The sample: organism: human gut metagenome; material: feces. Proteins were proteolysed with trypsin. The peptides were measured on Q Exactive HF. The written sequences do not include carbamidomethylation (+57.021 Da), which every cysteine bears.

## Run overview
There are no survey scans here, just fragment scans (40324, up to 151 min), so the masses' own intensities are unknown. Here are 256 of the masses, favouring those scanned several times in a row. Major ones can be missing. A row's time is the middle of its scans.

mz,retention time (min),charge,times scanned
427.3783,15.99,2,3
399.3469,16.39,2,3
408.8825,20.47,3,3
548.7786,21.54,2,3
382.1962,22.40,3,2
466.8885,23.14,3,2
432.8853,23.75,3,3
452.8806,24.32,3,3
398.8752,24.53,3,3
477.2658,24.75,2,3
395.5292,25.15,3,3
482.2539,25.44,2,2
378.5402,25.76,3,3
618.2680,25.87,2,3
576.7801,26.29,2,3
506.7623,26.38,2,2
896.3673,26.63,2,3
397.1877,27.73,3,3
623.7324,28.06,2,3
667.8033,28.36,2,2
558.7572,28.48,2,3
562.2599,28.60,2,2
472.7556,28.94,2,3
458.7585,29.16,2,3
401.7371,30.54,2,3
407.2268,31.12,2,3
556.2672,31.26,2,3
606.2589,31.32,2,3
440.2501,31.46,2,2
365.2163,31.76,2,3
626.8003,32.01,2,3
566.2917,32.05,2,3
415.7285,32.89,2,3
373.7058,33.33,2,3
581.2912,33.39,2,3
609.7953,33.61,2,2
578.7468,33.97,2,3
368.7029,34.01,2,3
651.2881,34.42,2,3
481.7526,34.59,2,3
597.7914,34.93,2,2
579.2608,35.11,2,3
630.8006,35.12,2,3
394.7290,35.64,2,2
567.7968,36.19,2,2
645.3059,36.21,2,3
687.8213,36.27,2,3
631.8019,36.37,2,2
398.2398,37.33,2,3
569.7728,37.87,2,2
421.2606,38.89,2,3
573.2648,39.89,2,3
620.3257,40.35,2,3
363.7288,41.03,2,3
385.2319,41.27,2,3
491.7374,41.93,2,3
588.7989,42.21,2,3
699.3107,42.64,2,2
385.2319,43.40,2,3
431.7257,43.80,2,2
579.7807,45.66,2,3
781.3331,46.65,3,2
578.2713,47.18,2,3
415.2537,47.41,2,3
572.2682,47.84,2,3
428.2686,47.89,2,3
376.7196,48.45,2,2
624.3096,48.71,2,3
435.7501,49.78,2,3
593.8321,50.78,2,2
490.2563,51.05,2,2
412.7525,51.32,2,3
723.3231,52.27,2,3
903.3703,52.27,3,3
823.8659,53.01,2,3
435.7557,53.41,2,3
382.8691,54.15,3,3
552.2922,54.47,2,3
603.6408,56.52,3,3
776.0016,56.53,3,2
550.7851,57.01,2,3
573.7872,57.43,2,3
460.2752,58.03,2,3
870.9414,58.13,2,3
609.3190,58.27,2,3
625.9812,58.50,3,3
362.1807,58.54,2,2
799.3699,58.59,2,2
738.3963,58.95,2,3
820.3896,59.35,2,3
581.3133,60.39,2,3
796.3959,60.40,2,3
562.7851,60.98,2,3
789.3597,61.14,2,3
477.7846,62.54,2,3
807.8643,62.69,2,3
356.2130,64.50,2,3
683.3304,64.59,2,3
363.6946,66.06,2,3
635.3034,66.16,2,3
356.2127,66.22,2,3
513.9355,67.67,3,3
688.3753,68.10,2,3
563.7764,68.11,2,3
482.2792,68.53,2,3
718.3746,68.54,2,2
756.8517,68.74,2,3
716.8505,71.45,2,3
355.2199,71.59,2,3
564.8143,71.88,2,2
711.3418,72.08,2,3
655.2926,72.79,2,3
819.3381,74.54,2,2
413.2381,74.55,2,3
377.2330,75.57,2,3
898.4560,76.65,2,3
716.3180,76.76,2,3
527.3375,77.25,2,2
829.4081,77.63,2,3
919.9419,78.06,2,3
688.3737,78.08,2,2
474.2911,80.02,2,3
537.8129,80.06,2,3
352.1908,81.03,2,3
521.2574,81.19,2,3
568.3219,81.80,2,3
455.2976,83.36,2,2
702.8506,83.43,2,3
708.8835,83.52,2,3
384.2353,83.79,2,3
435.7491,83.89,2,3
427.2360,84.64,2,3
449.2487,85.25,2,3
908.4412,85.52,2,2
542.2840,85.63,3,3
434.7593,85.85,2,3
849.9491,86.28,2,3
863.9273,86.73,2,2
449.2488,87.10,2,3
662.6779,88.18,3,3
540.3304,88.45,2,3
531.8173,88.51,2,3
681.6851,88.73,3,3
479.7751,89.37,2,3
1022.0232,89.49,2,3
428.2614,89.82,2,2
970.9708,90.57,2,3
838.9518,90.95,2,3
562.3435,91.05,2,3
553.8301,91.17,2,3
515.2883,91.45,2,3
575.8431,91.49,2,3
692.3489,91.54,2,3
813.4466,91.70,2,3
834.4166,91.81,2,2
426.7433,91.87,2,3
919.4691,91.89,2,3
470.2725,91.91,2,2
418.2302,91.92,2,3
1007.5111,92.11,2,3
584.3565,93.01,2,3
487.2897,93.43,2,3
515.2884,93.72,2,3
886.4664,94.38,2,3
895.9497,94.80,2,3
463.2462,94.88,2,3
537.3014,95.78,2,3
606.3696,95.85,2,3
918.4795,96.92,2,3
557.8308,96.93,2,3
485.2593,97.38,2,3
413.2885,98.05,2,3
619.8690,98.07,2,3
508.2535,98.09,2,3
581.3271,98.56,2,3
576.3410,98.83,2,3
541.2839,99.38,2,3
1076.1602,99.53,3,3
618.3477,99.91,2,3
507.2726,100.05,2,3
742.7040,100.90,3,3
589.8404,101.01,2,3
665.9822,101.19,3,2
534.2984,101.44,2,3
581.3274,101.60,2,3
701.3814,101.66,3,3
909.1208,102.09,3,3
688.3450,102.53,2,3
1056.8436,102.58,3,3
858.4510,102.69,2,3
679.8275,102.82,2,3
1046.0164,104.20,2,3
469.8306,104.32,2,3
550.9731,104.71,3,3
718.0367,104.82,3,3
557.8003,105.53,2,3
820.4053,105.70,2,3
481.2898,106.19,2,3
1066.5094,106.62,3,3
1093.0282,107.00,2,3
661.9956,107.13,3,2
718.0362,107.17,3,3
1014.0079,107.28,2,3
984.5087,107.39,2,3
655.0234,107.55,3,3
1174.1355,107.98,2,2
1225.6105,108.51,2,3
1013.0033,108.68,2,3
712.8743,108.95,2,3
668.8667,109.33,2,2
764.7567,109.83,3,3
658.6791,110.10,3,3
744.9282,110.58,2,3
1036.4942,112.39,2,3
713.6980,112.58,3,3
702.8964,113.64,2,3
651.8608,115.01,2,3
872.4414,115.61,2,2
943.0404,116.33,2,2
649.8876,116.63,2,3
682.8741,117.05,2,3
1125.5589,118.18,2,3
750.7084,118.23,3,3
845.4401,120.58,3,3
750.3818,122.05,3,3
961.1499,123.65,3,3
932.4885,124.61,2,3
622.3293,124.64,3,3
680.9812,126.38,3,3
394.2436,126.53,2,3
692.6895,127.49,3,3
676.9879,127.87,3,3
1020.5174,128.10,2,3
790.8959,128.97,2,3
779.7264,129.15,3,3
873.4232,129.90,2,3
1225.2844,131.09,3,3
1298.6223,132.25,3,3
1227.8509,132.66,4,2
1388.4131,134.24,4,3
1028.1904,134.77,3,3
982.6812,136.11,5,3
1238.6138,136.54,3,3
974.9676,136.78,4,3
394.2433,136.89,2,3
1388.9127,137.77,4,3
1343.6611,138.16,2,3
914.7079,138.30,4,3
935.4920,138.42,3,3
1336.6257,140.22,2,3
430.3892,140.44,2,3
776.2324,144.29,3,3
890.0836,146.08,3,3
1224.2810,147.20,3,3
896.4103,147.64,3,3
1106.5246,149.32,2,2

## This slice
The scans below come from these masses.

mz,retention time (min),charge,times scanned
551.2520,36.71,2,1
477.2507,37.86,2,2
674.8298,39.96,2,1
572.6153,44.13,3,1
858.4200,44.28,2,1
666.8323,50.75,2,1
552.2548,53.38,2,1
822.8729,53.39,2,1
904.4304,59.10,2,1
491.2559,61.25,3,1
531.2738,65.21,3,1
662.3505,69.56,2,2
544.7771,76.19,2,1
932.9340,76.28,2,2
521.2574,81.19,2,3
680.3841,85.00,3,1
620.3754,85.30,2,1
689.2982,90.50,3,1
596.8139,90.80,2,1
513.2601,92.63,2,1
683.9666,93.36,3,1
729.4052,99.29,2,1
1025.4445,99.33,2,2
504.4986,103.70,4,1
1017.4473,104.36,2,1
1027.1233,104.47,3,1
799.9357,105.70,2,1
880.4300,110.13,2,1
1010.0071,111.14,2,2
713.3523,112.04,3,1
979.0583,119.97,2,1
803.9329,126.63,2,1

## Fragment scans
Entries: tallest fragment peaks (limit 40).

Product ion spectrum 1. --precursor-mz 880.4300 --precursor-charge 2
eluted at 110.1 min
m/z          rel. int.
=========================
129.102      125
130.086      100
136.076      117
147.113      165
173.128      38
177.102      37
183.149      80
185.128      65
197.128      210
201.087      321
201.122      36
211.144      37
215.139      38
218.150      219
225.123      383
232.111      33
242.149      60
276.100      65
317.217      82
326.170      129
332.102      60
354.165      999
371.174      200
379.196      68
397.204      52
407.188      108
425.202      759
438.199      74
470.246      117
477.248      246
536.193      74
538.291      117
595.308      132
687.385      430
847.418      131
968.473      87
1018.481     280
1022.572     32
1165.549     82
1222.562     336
Fragment assignments: 147.113 y1, 218.150 y2, 317.217 y3, 477.248 y4, 687.385 y6, 847.418 y7, 1018.481 y9, 1165.549 y10, 1222.562 y11, 225.123 b2, 354.165 b3, 425.202 b4, 538.291 b5, 595.308 b6, 129.102 y1-H2O, 130.086 y1-NH3, 201.122 y2-NH3, 407.188 b4-H2O, 197.128 a2, 326.170 a3, 397.204 a4, 183.149 int PI-CO, 185.128 int AL, 201.087 int EA, 211.144 int PI, 242.149 int ALG, 332.102 int GNC, 371.174 int CPI, 470.246 int PICV
Hits:
1. (-17.03)-QLEALGFGNCPICVAK, probability 99%

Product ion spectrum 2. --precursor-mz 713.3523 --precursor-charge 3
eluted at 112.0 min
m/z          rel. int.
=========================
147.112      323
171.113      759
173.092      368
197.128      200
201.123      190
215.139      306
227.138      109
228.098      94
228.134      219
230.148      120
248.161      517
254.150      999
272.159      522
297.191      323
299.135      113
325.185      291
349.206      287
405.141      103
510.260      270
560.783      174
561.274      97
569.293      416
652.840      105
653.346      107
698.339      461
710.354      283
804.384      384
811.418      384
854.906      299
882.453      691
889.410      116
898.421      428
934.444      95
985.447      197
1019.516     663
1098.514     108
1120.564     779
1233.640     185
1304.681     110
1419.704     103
Fragment assignments: 147.112 y1, 248.161 y2, 349.206 y3, 569.293 y5, 698.339 y6, 811.418 y7, 882.453 y8, 1019.516 y9, 510.260 y9++, 1120.564 y10, 560.783 y10++, 1233.640 y11, 1304.681 y12, 652.840 y12++, 1419.704 y13, 710.354 y13++, 804.384 y15++, 854.906 y16++, 898.421 y17++, 171.113 b2, 272.159 b3, 230.148 y2-H2O, 889.410 y17-H2O++, 254.150 b3-H2O, 325.185 b4-H2O, 173.092 int TA, 197.128 int LT-H2O, 215.139 int LT, 405.141 int TGMD, 653.346 y12++ isotope
Hits:
1. GLTASTGMDALTHAIEGYTTK, probability 99%

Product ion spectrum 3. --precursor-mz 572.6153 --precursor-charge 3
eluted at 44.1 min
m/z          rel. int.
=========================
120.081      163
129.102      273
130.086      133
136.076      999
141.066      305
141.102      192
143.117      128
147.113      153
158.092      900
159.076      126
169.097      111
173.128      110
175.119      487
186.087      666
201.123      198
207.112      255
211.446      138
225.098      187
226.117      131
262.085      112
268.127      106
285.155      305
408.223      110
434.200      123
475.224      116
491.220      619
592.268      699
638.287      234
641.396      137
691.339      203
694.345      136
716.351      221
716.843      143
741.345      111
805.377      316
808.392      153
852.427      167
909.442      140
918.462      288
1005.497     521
Fragment assignments: 175.119 y1, 434.200 y4, 491.220 y5, 592.268 y6, 691.339 y7, 805.377 y8, 918.462 y9, 1005.497 y10, 716.351 y14++, 186.087 b2, 285.155 b3, 268.127 b3-NH3, 158.092 a2, 141.066 int TG-H2O, 159.076 int TG, 173.128 int VT-CO, 201.123 int VT, 225.098 int SH, 716.843 y14++ isotope
Hits:
1. NAVTTSHSLNVTGGSDR, probability 99%

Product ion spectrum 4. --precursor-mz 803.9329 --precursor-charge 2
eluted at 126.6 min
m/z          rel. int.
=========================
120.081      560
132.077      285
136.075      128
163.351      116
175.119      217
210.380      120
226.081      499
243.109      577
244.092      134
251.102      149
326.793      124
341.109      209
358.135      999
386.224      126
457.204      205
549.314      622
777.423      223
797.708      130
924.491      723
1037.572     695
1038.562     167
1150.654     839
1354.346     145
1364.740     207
Fragment assignments: 175.119 y1, 549.314 y4, 777.423 y6, 924.491 y7, 1037.572 y8, 1150.654 y9, 243.109 b2, 358.135 b3, 457.204 b4, 226.081 b2-NH3, 341.109 b3-NH3, 244.092 int QD, 120.081 imm. F, 1038.562 y8 isotope
Hits:
1. NQDVLLFIDNIFR, probability 99%

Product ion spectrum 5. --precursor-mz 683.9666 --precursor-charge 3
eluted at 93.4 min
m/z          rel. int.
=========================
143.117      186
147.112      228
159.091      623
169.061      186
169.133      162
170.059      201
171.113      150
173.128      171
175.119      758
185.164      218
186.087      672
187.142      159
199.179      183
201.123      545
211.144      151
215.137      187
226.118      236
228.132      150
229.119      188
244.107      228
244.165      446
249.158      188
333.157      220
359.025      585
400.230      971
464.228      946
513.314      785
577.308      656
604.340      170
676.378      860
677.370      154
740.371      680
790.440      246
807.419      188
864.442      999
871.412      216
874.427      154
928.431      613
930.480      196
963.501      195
Fragment assignments: 175.119 y1, 464.228 y4, 577.308 y5, 740.371 y6, 871.412 y7, 928.431 y8, 186.087 b2, 333.157 b3, 400.230 y4-CH4SO, 513.314 y5-CH4SO, 676.378 y6-CH4SO, 807.419 y7-CH4SO, 864.442 y8-CH4SO, 963.501 y9-CH4SO, 169.061 b2-NH3, 677.370 y6-CH4SO isotope
Hits:
1. ANFQGECSEVGMYLAM(+15.99)AR, probability 90%

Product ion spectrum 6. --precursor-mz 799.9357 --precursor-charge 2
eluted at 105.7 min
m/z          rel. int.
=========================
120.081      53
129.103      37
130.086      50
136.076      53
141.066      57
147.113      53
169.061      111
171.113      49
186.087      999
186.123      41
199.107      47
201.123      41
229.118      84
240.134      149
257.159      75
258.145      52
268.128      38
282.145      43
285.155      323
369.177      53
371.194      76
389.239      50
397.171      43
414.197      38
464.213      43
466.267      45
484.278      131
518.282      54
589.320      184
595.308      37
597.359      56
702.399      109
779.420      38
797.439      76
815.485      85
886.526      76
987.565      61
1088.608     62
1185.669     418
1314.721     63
Fragment assignments: 147.113 y1, 389.239 y3, 518.282 y4, 589.320 y5, 702.399 y6, 815.485 y7, 886.526 y8, 987.565 y9, 1088.608 y10, 1185.669 y11, 1314.721 y12, 186.087 b2, 285.155 b3, 414.197 b4, 129.103 y1-H2O, 130.086 y1-NH3, 258.145 y2-H2O, 169.061 b2-NH3, 268.128 b3-NH3, 397.171 b4-NH3, 257.159 a3, 171.113 int PT-CO, 199.107 int PT, 201.123 int VE-CO, 229.118 int VE, 371.194 int PTTA, 484.278 int PTTAL, 597.359 int PTTALI
Hits:
1. ANVEPTTALIAELEK, probability 99%

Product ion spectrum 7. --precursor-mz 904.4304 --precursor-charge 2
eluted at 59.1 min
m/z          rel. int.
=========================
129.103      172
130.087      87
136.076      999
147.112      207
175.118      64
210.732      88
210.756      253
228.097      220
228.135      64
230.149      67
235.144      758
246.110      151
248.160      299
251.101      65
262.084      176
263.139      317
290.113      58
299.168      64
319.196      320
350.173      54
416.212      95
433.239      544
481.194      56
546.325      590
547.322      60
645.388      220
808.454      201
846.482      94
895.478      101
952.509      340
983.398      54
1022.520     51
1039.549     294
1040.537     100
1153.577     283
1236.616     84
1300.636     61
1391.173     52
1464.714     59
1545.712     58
Fragment assignments: 147.112 y1, 248.160 y2, 319.196 y3, 433.239 y4, 546.325 y5, 645.388 y6, 808.454 y7, 895.478 y8, 952.509 y9, 1039.549 y10, 1153.577 y11, 1300.636 y12, 1545.712 y15, 263.139 b2, 350.173 b3, 129.103 y1-H2O, 130.087 y1-NH3, 230.149 y2-H2O, 416.212 y4-NH3, 1022.520 y10-NH3, 1236.616 y12-CH4SO, 983.398 b10-NH3, 235.144 a2, 228.097 int SGT-H2O, 228.135 int LN, 246.110 int SGT, 251.101 int YS, 262.084 int M(+15.99)N, 299.168 int LNA, 136.076 imm. Y, 547.322 y5 isotope, 1040.537 y10 isotope
Hits:
1. VYSGTM(+15.99)NSGSYVLNATK, probability 99%

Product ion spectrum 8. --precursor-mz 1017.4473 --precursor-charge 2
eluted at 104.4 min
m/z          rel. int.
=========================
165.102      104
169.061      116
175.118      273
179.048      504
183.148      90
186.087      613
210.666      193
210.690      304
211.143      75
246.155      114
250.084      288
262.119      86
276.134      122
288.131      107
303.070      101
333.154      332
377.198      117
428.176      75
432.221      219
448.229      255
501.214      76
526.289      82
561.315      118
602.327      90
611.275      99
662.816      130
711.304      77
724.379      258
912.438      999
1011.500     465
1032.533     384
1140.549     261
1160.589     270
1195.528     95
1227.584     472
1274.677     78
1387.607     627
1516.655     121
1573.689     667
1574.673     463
Against scan 5, the neutral mass is about 16.00 Da lighter. Recurring here: scan 5's b2, b3 and y1. Moved by the same mass: that scan's y4 to 448.229, y5 to 561.315, y6 to 724.379, y8 to 912.438.
Fragment assignments: 175.118 y1, 246.155 y2, 377.198 y3, 448.229 y4, 561.315 y5, 724.379 y6, 912.438 y8, 1011.500 y9, 1140.549 y10, 1227.584 y11, 1387.607 y12, 1516.655 y13, 1573.689 y14, 186.087 b2, 333.154 b3, 169.061 b2-NH3, 501.214 b5-NH3, 262.119 int NF, 276.134 int FQ, 288.131 int VGM, 1574.673 y14 isotope
Hits:
1. ANFQGECSEVGMYLAMAR, probability 99%

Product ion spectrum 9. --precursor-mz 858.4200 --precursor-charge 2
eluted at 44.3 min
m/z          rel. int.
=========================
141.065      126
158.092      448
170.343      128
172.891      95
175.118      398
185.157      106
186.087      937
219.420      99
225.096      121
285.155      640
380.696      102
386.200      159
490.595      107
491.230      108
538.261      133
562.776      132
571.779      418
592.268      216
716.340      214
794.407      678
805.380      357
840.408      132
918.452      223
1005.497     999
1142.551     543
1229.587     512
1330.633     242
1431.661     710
The same neutral mass as scan 3, at another charge and at about the same time. The peaks in common include scan 3's b3, y1, y5, y6, y8, y9, y10 and y14++.
Fragment assignments: 175.118 y1, 491.230 y5, 592.268 y6, 805.380 y8, 918.452 y9, 1005.497 y10, 1142.551 y11, 571.779 y11++, 1229.587 y12, 1330.633 y13, 1431.661 y14, 716.340 y14++, 186.087 b2, 285.155 b3, 386.200 b4, 562.776 b11++, 158.092 a2, 225.096 int SH
Hits:
1. NAVTTSHSLNVTGGSDR, probability 99%

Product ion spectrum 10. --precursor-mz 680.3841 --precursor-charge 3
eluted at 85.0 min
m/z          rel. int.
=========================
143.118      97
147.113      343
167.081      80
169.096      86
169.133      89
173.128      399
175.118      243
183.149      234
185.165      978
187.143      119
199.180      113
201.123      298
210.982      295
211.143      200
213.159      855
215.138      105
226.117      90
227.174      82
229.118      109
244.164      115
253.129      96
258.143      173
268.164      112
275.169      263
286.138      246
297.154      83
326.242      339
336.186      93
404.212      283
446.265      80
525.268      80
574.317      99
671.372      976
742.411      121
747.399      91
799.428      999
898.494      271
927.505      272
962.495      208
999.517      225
Fragment assignments: 147.113 y1, 275.169 y3, 404.212 y4, 574.317 y6, 671.372 y7, 336.186 y7++, 742.411 y8, 799.428 y9, 898.494 y10, 999.517 y11, 213.159 b2, 326.242 b3, 927.505 b9, 201.123 y2-NH3, 258.143 y3-NH3, 185.165 a2, 169.096 int AP, 187.143 int IT-CO, 199.180 int LL-CO, 215.138 int IT, 226.117 int GAP, 227.174 int LL, 229.118 int VE, 268.164 int PAV, 286.138 int VEG, 297.154 int GAPA, 525.268 int PAVEGA
Hits:
1. VLLVDKDGSITVGAPAVEGAK, probability 99%

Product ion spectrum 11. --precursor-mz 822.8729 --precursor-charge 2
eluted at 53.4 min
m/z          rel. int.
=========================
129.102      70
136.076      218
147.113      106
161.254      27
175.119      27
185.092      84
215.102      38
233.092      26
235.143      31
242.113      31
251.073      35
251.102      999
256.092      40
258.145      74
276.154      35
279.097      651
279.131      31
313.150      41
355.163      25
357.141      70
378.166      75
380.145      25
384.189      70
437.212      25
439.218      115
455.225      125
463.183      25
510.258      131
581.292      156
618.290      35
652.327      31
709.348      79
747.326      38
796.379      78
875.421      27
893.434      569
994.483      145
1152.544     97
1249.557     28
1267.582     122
Fragment assignments: 147.113 y1, 276.154 y2, 439.218 y3, 510.258 y4, 581.292 y5, 652.327 y6, 709.348 y7, 796.379 y8, 893.434 y9, 994.483 y10, 1152.544 y12, 1267.582 y13, 279.097 b2, 378.166 b3, 129.102 y1-H2O, 258.145 y2-H2O, 875.421 y9-H2O, 1249.557 y13-H2O, 251.102 a2, 185.092 int PS, 215.102 int VD, 242.113 int PSG, 313.150 int PSGA, 384.189 int PSGAA, 455.225 int PSGAAA, 136.076 imm. Y
Hits:
1. DYVDGTTPSGAAAYEK, probability 99%

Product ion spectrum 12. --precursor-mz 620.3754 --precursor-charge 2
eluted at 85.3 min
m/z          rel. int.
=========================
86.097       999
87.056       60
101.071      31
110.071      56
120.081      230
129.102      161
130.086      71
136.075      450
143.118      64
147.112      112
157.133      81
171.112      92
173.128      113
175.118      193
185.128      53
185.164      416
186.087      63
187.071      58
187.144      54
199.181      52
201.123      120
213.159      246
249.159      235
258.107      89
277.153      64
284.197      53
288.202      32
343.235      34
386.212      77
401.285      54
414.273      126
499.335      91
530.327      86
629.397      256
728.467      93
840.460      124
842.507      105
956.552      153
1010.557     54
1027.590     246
Fragment assignments: 175.118 y1, 288.202 y2, 401.285 y3, 530.327 y4, 629.397 y5, 728.467 y6, 842.507 y7, 956.552 y8, 1027.590 y9, 213.159 b2, 284.197 b3, 1010.557 y9-NH3, 185.164 a2, 157.133 int LA-CO, 185.128 int LA, 186.087 int AN, 86.097 imm. L/I, 87.056 imm. N
Hits:
1. VLANNVVEIIR, probability 99%

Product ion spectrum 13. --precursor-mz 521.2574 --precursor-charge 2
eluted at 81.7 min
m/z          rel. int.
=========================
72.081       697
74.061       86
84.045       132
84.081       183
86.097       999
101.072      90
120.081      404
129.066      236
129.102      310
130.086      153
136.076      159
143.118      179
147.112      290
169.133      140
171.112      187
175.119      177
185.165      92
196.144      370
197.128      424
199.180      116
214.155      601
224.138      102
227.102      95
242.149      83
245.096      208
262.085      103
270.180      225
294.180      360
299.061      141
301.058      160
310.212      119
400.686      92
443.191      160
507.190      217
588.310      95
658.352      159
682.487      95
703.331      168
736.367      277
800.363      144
Fragment assignments: 147.112 y1, 294.180 y2, 800.363 y6, 400.686 y6++, 242.149 b2, 129.102 y1-H2O, 130.086 y1-NH3, 736.367 y6-CH4SO, 224.138 b2-H2O, 101.072 a1, 214.155 a2, 507.190 int PM(+15.99)FD, 84.045 imm. Q-NH3, 84.081 imm. K-NH3, 86.097 imm. L/I, 120.081 imm. F
Hits:
1. QIPM(+15.99)FDFK, probability 99%

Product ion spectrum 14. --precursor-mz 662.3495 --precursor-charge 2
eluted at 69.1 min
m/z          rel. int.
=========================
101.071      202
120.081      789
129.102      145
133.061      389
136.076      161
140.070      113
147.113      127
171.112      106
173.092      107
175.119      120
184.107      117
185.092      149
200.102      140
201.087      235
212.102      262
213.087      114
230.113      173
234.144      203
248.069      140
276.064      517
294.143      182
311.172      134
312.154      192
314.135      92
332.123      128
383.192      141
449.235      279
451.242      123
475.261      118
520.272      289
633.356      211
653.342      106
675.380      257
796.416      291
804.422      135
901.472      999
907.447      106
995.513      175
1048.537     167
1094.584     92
Fragment assignments: 147.113 y1, 234.144 y2, 449.235 y4, 520.272 y5, 633.356 y6, 796.416 y7, 995.513 y9, 1094.584 y10, 230.113 b2, 804.422 b7, 129.102 y1-H2O, 907.447 y8-NH3, 212.102 b2-H2O, 213.087 b2-NH3, 311.172 b3-H2O, 312.154 b3-NH3, 383.192 b4-NH3, 101.071 a1, 653.342 prec-H2O++, 136.076 imm. Y
Hits:
1. QTVAQYLASQSK, probability 99%
Another precursor seems to contribute: DCFPESLSVNR, 2+, precursor 662.30. Ions: 175.119 y1, 276.064 b2, 475.261 y4, 675.380 y6, 901.472 y8, 1048.537 y9

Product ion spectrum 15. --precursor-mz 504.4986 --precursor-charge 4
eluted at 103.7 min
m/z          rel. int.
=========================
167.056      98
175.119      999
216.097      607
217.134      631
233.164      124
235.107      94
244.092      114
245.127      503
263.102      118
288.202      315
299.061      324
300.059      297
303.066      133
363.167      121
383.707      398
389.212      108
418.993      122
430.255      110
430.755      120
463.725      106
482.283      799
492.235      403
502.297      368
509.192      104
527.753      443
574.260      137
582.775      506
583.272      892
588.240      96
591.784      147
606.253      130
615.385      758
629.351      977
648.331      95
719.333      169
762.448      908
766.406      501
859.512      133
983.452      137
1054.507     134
Fragment assignments: 175.119 y1, 288.202 y2, 482.283 y4, 629.351 y5, 766.406 y6, 383.707 y6++, 463.725 y7++, 983.452 y8, 492.235 y8++, 1054.507 y9, 527.753 y9++, 591.784 y10++, 648.331 y11++, 216.097 b2, 363.167 b3, 606.253 b5, 719.333 b6, 583.272 y10-NH3++, 588.240 b5-H2O, 235.107 int FD-CO, 244.092 int DQ, 263.102 int FD
Hits:
1. TNFDQLLQAGCHFGHLR as its M+1 isotope, probability 99%

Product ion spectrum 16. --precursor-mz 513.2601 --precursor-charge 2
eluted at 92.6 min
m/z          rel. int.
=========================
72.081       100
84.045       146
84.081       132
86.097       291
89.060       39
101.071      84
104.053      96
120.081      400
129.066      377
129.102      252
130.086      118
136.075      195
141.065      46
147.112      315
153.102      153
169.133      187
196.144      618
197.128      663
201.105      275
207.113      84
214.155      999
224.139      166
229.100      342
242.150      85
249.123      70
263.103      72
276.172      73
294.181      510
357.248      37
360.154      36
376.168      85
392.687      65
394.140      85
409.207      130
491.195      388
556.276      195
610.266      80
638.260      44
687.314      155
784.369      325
Relative to scan 13, the neutral mass is about 15.99 Da lighter. Recurring here: that scan's b2, y1 and y2. Moved by the same mass, divided by the ion's charge: scan 13's y6 to 784.369, y6++ to 392.687.
Fragment assignments: 147.112 y1, 294.181 y2, 409.207 y3, 556.276 y4, 687.314 y5, 784.369 y6, 392.687 y6++, 242.150 b2, 129.102 y1-H2O, 130.086 y1-NH3, 276.172 y2-H2O, 224.139 b2-H2O, 101.071 a1, 214.155 a2, 201.105 int PM-CO, 229.100 int PM, 263.103 int FD, 376.168 int PMF, 394.140 int MFD, 491.195 int PMFD, 638.260 int PMFDF, 84.045 imm. Q-NH3, 84.081 imm. K-NH3, 86.097 imm. L/I, 104.053 imm. M, 120.081 imm. F
Hits:
1. QIPMFDFK, probability 99%

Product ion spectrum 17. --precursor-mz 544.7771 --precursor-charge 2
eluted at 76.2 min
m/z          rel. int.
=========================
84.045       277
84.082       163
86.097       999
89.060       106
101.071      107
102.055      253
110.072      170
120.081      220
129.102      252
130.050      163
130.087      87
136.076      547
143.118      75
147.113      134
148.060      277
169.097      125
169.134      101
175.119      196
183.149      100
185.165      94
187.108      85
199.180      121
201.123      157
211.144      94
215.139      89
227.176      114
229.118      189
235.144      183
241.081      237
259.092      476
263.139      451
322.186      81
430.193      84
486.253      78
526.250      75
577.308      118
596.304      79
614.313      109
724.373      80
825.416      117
Fragment assignments: 148.060 y1, 430.193 b4, 614.313 b6, 130.050 y1-H2O, 259.092 y2-H2O, 526.250 b5-NH3, 596.304 b6-H2O, 101.071 a1, 84.045 imm. E-H2O, 86.097 imm. L/I, 102.055 imm. E
Hits:
1. QSDVLAVVEE, probability 90%

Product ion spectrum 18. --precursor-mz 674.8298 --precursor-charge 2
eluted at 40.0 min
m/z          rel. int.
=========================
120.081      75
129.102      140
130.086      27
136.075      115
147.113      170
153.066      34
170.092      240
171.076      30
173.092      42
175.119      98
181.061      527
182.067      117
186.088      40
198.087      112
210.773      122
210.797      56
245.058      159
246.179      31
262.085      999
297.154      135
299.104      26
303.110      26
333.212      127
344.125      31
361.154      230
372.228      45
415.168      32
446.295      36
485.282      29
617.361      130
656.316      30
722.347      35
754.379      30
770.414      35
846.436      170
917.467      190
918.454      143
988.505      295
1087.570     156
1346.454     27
Fragment assignments: 147.113 y1, 246.179 y2, 333.212 y3, 446.295 y4, 617.361 y6, 846.436 y8, 917.467 y9, 988.505 y10, 1087.570 y11, 262.085 b2, 361.154 b3, 129.102 y1-H2O, 130.086 y1-NH3, 198.087 b2-CH4SO, 245.058 b2-NH3, 297.154 b3-CH4SO, 344.125 b3-NH3, 415.168 b4-NH3, 186.088 int AN
Hits:
1. NM(+15.99)VAANDGNISVK, probability 99%

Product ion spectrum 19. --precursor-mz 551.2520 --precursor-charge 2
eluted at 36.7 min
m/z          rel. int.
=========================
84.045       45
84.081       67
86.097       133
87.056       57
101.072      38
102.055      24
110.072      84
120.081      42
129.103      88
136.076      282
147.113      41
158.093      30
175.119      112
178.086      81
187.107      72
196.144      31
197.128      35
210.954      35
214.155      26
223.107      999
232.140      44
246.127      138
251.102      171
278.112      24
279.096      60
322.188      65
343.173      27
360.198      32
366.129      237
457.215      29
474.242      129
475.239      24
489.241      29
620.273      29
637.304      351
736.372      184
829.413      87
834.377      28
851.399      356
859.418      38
Fragment assignments: 175.119 y1, 232.140 y2, 360.198 y3, 474.242 y4, 637.304 y5, 736.372 y6, 851.399 y7, 251.102 b2, 366.129 b3, 158.093 y1-NH3, 343.173 y3-NH3, 457.215 y4-NH3, 620.273 y5-NH3, 834.377 y7-NH3, 223.107 a2, 278.112 int YN, 279.096 int YD, 84.045 imm. Q-NH3, 87.056 imm. N, 101.072 imm. Q, 136.076 imm. Y, 475.239 y4 isotope
Hits:
1. SYDVYNQGR, probability 99%

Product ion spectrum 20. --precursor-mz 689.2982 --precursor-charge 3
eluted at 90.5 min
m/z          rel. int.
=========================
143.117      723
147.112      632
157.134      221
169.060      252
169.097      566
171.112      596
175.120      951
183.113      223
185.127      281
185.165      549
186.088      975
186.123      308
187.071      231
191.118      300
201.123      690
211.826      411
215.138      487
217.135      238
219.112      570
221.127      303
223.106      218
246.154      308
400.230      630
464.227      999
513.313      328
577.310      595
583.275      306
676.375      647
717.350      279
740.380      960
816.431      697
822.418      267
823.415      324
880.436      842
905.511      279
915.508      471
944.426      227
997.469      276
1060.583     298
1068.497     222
Relative to scan 5, the neutral mass is about 15.99 Da heavier. Recurring here: scan 5's b2, y1, y4, y5 and y6. Moved by the same mass: that scan's y8 to 944.426.
Fragment assignments: 175.120 y1, 246.154 y2, 464.227 y4, 577.310 y5, 740.380 y6, 944.426 y8, 186.088 b2, 400.230 y4-CH4SO, 513.313 y5-CH4SO, 676.375 y6-CH4SO, 823.415 y7-CH4SO, 880.436 y8-CH4SO, 169.060 b2-NH3
Hits:
1. ANFQGECSEVGM(+15.99)YLAM(+15.99)AR, probability 90%

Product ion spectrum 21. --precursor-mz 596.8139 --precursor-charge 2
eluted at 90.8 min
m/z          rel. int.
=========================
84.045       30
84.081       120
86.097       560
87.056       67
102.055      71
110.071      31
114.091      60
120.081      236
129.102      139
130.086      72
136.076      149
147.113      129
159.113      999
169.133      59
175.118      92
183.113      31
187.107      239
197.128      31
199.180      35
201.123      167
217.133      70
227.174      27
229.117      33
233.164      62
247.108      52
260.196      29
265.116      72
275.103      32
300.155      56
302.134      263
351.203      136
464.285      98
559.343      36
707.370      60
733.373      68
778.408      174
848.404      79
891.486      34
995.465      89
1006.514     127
Fragment assignments: 147.113 y1, 351.203 y3, 464.285 y4, 707.370 y6, 778.408 y7, 891.486 y8, 1006.514 y9, 187.107 b2, 302.134 b3, 129.102 y1-H2O, 130.086 y1-NH3, 159.113 a2, 201.123 int DI-CO, 229.117 int DI, 300.155 int DIA, 84.045 imm. E-H2O, 84.081 imm. K-NH3, 86.097 imm. L/I, 87.056 imm. N, 102.055 imm. E, 120.081 imm. F
Hits:
1. SVDIANELGFK, probability 99%

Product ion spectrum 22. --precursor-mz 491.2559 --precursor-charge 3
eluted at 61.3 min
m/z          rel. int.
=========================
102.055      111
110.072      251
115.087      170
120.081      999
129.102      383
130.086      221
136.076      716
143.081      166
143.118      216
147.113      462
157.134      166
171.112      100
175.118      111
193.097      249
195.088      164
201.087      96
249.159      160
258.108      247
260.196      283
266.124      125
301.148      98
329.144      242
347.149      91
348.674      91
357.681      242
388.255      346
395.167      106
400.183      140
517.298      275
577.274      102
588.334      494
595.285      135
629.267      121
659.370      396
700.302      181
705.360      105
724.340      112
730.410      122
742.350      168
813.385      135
Fragment assignments: 147.113 y1, 260.196 y2, 388.255 y4, 517.298 y5, 588.334 y6, 659.370 y7, 730.410 y8, 595.285 b6, 742.350 b7, 813.385 b8, 129.102 y1-H2O, 130.086 y1-NH3, 577.274 b6-H2O, 724.340 b7-H2O, 157.134 a2, 115.087 int AA-CO, 143.081 int AA, 195.088 int GH, 201.087 int AE, 258.108 int AEG, 266.124 int AGH, 329.144 int AAEG, 395.167 int AGHE, 102.055 imm. E, 110.072 imm. H, 120.081 imm. F
Hits:
1. LAGHESFAAAEGAIK, probability 99%

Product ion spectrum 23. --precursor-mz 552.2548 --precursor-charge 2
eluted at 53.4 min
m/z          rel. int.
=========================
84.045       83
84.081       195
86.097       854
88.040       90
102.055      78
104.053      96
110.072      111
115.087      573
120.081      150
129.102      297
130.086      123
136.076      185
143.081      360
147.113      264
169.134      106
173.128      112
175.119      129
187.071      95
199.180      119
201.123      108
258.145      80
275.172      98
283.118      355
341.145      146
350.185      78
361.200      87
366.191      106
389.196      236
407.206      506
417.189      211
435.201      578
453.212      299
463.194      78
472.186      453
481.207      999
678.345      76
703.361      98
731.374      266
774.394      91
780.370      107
Fragment assignments: 147.113 y1, 731.374 y6, 366.191 y6++, 143.081 b2, 129.102 y1-H2O, 130.086 y1-NH3, 115.087 a2, 187.071 int AD, 341.145 int PEN, 472.186 int PENM, 84.045 imm. E-H2O, 84.081 imm. K-NH3, 86.097 imm. L/I, 88.040 imm. D, 102.055 imm. E, 104.053 imm. M
Hits:
1. AADDPENMLK, probability 90%

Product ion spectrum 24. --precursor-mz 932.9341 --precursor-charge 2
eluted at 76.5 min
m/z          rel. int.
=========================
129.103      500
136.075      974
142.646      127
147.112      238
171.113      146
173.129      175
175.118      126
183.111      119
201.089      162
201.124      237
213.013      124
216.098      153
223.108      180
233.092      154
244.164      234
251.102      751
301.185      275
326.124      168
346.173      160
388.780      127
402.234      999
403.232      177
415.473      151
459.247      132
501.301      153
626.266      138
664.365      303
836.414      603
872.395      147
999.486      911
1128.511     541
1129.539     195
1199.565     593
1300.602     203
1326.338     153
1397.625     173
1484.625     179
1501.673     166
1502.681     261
Fragment assignments: 147.112 y1, 244.164 y2, 301.185 y3, 402.234 y4, 501.301 y5, 664.365 y6, 836.414 y8, 999.486 y9, 1128.511 y10, 1199.565 y11, 1300.602 y12, 1501.673 y14, 251.102 b2, 129.103 y1-H2O, 1397.625 y13-NH3, 1484.625 y14-NH3, 233.092 b2-H2O, 346.173 b3-H2O, 223.108 a2, 173.129 int SI-CO, 183.111 int SI-H2O, 201.089 int AE, 201.124 int SI, 216.098 int NT, 136.075 imm. Y, 403.232 y4 isotope, 1502.681 y14 isotope
Hits:
1. YSISNTAEYGDYVTGPK, probability 99%

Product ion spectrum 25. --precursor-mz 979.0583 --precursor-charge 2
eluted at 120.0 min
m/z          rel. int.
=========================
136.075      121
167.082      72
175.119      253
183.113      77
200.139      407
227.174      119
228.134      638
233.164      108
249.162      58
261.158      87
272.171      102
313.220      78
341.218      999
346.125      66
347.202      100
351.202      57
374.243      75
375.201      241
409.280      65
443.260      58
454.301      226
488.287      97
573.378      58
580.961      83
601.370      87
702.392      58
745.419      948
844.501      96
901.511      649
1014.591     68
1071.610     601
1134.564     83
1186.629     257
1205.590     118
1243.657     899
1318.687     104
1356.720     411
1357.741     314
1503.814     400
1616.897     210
Fragment assignments: 175.119 y1, 347.202 y3, 745.419 y7, 901.511 y9, 1014.591 y10, 1071.610 y11, 1243.657 y13, 1503.814 y15, 1616.897 y16, 228.134 b2, 341.218 b3, 454.301 b4, 601.370 b5, 200.139 a2, 313.220 a3, 573.378 a5, 227.174 int LI, 233.164 int LF-CO, 261.158 int LF, 374.243 int ILF
Hits:
1. NLILFLGDGLGVPTVTATR, probability 99%

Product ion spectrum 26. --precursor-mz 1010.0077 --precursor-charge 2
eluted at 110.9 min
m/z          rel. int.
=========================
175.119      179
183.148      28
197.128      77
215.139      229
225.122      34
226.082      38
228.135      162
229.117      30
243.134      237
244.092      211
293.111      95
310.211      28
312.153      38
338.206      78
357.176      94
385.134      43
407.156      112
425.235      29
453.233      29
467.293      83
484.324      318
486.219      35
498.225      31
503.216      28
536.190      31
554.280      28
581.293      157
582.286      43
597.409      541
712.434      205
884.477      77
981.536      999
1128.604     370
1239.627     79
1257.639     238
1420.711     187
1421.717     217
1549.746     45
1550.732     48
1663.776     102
Fragment assignments: 175.119 y1, 484.324 y4, 597.409 y5, 712.434 y6, 884.477 y8, 981.536 y9, 1128.604 y10, 1257.639 y11, 1420.711 y12, 1549.746 y13, 243.134 b2, 467.293 y4-NH3, 1239.627 y11-H2O, 225.122 b2-H2O, 338.206 b3-H2O, 453.233 b4-NH3, 581.293 b5-H2O, 215.139 a2, 197.128 int PV, 226.082 int NE-H2O, 228.135 int LN, 229.117 int DI, 244.092 int NE, 293.111 int EY, 310.211 int IPV, 357.176 int LNE, 385.134 int PGDD, 407.156 int NEY, 425.235 int DIPV, 498.225 int PGDDI, 536.190 int NEYE, 582.286 b5-H2O isotope, 1421.717 y12 isotope, 1550.732 y13 isotope
Hits:
1. ELLNEYEFPGDDIPVIR, probability 99%

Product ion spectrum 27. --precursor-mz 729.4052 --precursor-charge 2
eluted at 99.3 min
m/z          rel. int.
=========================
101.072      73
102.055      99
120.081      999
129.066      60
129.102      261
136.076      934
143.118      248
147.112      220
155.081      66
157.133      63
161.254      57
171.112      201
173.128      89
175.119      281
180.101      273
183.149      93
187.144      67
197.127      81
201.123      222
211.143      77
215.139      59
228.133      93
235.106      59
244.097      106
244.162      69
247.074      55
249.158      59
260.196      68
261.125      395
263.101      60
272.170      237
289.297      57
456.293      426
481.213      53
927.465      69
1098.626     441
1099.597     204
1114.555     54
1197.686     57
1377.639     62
Fragment assignments: no assignments
Hits: not identified

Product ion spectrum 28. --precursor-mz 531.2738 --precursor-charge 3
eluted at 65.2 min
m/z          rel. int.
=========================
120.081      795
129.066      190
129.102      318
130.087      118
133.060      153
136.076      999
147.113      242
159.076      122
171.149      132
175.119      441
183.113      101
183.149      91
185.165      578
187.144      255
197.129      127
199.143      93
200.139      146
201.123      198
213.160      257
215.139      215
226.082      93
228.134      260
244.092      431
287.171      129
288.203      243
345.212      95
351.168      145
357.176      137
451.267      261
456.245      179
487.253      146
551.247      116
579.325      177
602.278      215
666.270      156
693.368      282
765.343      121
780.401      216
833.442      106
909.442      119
Fragment assignments: 175.119 y1, 288.203 y2, 451.267 y3, 579.325 y4, 693.368 y5, 780.401 y6, 909.442 y7, 213.160 b2, 456.245 b4, 185.165 a2, 200.139 int IN-CO, 228.134 int IN, 244.092 int DQ, 357.176 int DQI, 136.076 imm. Y
Hits:
1. LVDQINESNQYIR, probability 99%

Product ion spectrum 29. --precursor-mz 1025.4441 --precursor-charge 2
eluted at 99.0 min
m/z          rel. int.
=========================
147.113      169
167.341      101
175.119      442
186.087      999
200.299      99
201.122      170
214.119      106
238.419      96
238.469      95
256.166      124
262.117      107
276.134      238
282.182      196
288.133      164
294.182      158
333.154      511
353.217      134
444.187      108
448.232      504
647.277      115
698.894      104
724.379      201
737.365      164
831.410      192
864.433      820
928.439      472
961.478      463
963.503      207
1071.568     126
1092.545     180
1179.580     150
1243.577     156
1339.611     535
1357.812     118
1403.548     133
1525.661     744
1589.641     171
The same neutral mass as scan 5, at another charge, but 6 min later. A modification may sit on another residue here, which would move the fragments between the two sites. The peaks in common include that scan's b2, b3, y1 and y8.
Fragment assignments: 175.119 y1, 448.232 y4, 724.379 y6, 928.439 y8, 1243.577 y11, 186.087 b2, 333.154 b3, 647.277 b6, 864.433 y8-CH4SO, 963.503 y9-CH4SO, 1092.545 y10-CH4SO, 1179.580 y11-CH4SO, 1339.611 y12-CH4SO, 1525.661 y14-CH4SO, 444.187 b4-NH3
Hits:
1. ANFQGECSEVGM(+15.99)YLAMAR, probability 99%

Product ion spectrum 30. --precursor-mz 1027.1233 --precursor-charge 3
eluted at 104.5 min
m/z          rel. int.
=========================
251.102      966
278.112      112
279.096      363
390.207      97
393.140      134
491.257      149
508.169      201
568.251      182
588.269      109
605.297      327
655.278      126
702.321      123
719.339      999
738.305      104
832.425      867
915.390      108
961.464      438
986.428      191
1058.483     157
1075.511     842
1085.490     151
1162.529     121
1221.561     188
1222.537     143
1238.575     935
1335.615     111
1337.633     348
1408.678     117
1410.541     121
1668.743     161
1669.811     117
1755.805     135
Fragment assignments: 390.207 y3, 491.257 y4, 605.297 y5, 719.339 y6, 832.425 y7, 961.464 y8, 1075.511 y9, 1238.575 y10, 1337.633 y11, 1408.678 y12, 1755.805 y15, 279.096 b2, 393.140 b3, 508.169 b4, 1410.541 b12, 588.269 y5-NH3, 702.321 y6-NH3, 1058.483 y9-NH3, 1221.561 y10-NH3, 251.102 a2, 278.112 int YN, 568.251 int PAFHD, 655.278 int PAFHDS
Hits:
1. DYNDFTPAFHDSPYAVYNEINNTNTR as its M+1 isotope, probability 99%

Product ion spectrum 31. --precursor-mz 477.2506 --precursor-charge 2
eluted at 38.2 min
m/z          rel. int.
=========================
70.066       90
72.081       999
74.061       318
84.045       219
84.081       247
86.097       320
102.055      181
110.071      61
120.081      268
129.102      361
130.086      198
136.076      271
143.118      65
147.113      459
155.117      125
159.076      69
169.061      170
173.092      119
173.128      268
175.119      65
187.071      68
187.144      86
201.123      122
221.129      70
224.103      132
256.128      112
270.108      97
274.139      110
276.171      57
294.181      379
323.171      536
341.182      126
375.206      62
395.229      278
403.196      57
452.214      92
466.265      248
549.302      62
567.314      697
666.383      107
Fragment assignments: 147.113 y1, 294.181 y2, 395.229 y3, 466.265 y4, 567.314 y5, 666.383 y6, 187.071 b2, 129.102 y1-H2O, 130.086 y1-NH3, 276.171 y2-H2O, 549.302 y5-H2O, 169.061 b2-H2O, 270.108 b3-H2O, 102.055 a1, 159.076 a2, 173.092 int TA, 173.128 int TV-CO, 201.123 int TV, 256.128 int TAT-H2O, 274.139 int TAT, 72.081 imm. V, 74.061 imm. T, 84.045 imm. E-H2O, 84.081 imm. K-NH3, 120.081 imm. F
Hits:
1. EGTVTATFK, probability 99%

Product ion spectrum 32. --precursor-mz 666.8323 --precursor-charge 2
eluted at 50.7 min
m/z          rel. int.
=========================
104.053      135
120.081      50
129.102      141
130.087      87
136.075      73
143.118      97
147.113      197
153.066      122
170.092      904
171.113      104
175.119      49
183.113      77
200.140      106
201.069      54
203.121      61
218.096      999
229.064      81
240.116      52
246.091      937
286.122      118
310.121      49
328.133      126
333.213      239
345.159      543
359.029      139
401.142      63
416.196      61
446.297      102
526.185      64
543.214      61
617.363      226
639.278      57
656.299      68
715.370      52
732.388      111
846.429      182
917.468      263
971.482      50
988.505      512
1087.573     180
Relative to scan 18, this peptide measures about 15.99 Da lighter. Shared peaks include that scan's y1, y3, y4, y6, y8, y9, y10 and y11. Shifted by that mass: scan 18's b2 to 246.091, b3 to 345.159.
Fragment assignments: 147.113 y1, 333.213 y3, 446.297 y4, 617.363 y6, 732.388 y7, 846.429 y8, 917.468 y9, 988.505 y10, 1087.573 y11, 246.091 b2, 345.159 b3, 416.196 b4, 129.102 y1-H2O, 130.087 y1-NH3, 971.482 y10-NH3, 229.064 b2-NH3, 328.133 b3-NH3, 218.096 a2, 143.118 int VA-CO, 171.113 int VA, 401.142 int NDGN, 104.053 imm. M
Hits:
1. NMVAANDGNISVK, probability 99%

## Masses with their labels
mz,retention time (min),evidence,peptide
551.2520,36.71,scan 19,SYDVYNQGR
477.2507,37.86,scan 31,EGTVTATFK
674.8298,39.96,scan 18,NM(+15.99)VAANDGNISVK
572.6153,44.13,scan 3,NAVTTSHSLNVTGGSDR
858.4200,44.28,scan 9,NAVTTSHSLNVTGGSDR
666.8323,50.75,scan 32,NMVAANDGNISVK
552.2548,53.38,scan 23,AADDPENMLK
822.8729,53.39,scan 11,DYVDGTTPSGAAAYEK
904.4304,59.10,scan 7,VYSGTM(+15.99)NSGSYVLNATK
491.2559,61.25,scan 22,LAGHESFAAAEGAIK
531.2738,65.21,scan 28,LVDQINESNQYIR
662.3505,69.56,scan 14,QTVAQYLASQSK
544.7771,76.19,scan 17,QSDVLAVVEE
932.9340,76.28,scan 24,YSISNTAEYGDYVTGPK
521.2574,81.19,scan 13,QIPM(+15.99)FDFK
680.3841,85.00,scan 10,VLLVDKDGSITVGAPAVEGAK
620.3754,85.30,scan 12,VLANNVVEIIR
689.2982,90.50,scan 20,ANFQGECSEVGM(+15.99)YLAM(+15.99)AR
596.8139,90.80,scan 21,SVDIANELGFK
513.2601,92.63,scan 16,QIPMFDFK
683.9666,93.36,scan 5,ANFQGECSEVGMYLAM(+15.99)AR
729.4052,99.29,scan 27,unknown
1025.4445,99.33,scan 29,ANFQGECSEVGM(+15.99)YLAMAR
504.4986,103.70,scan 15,TNFDQLLQAGCHFGHLR as its M+1 isotope
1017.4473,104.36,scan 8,ANFQGECSEVGMYLAMAR
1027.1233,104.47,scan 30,DYNDFTPAFHDSPYAVYNEINNTNTR as its M+1 isotope
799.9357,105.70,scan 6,ANVEPTTALIAELEK
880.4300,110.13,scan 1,(-17.03)-QLEALGFGNCPICVAK
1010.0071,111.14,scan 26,ELLNEYEFPGDDIPVIR
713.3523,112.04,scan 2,GLTASTGMDALTHAIEGYTTK
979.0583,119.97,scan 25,NLILFLGDGLGVPTVTATR
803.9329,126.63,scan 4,NQDVLLFIDNIFR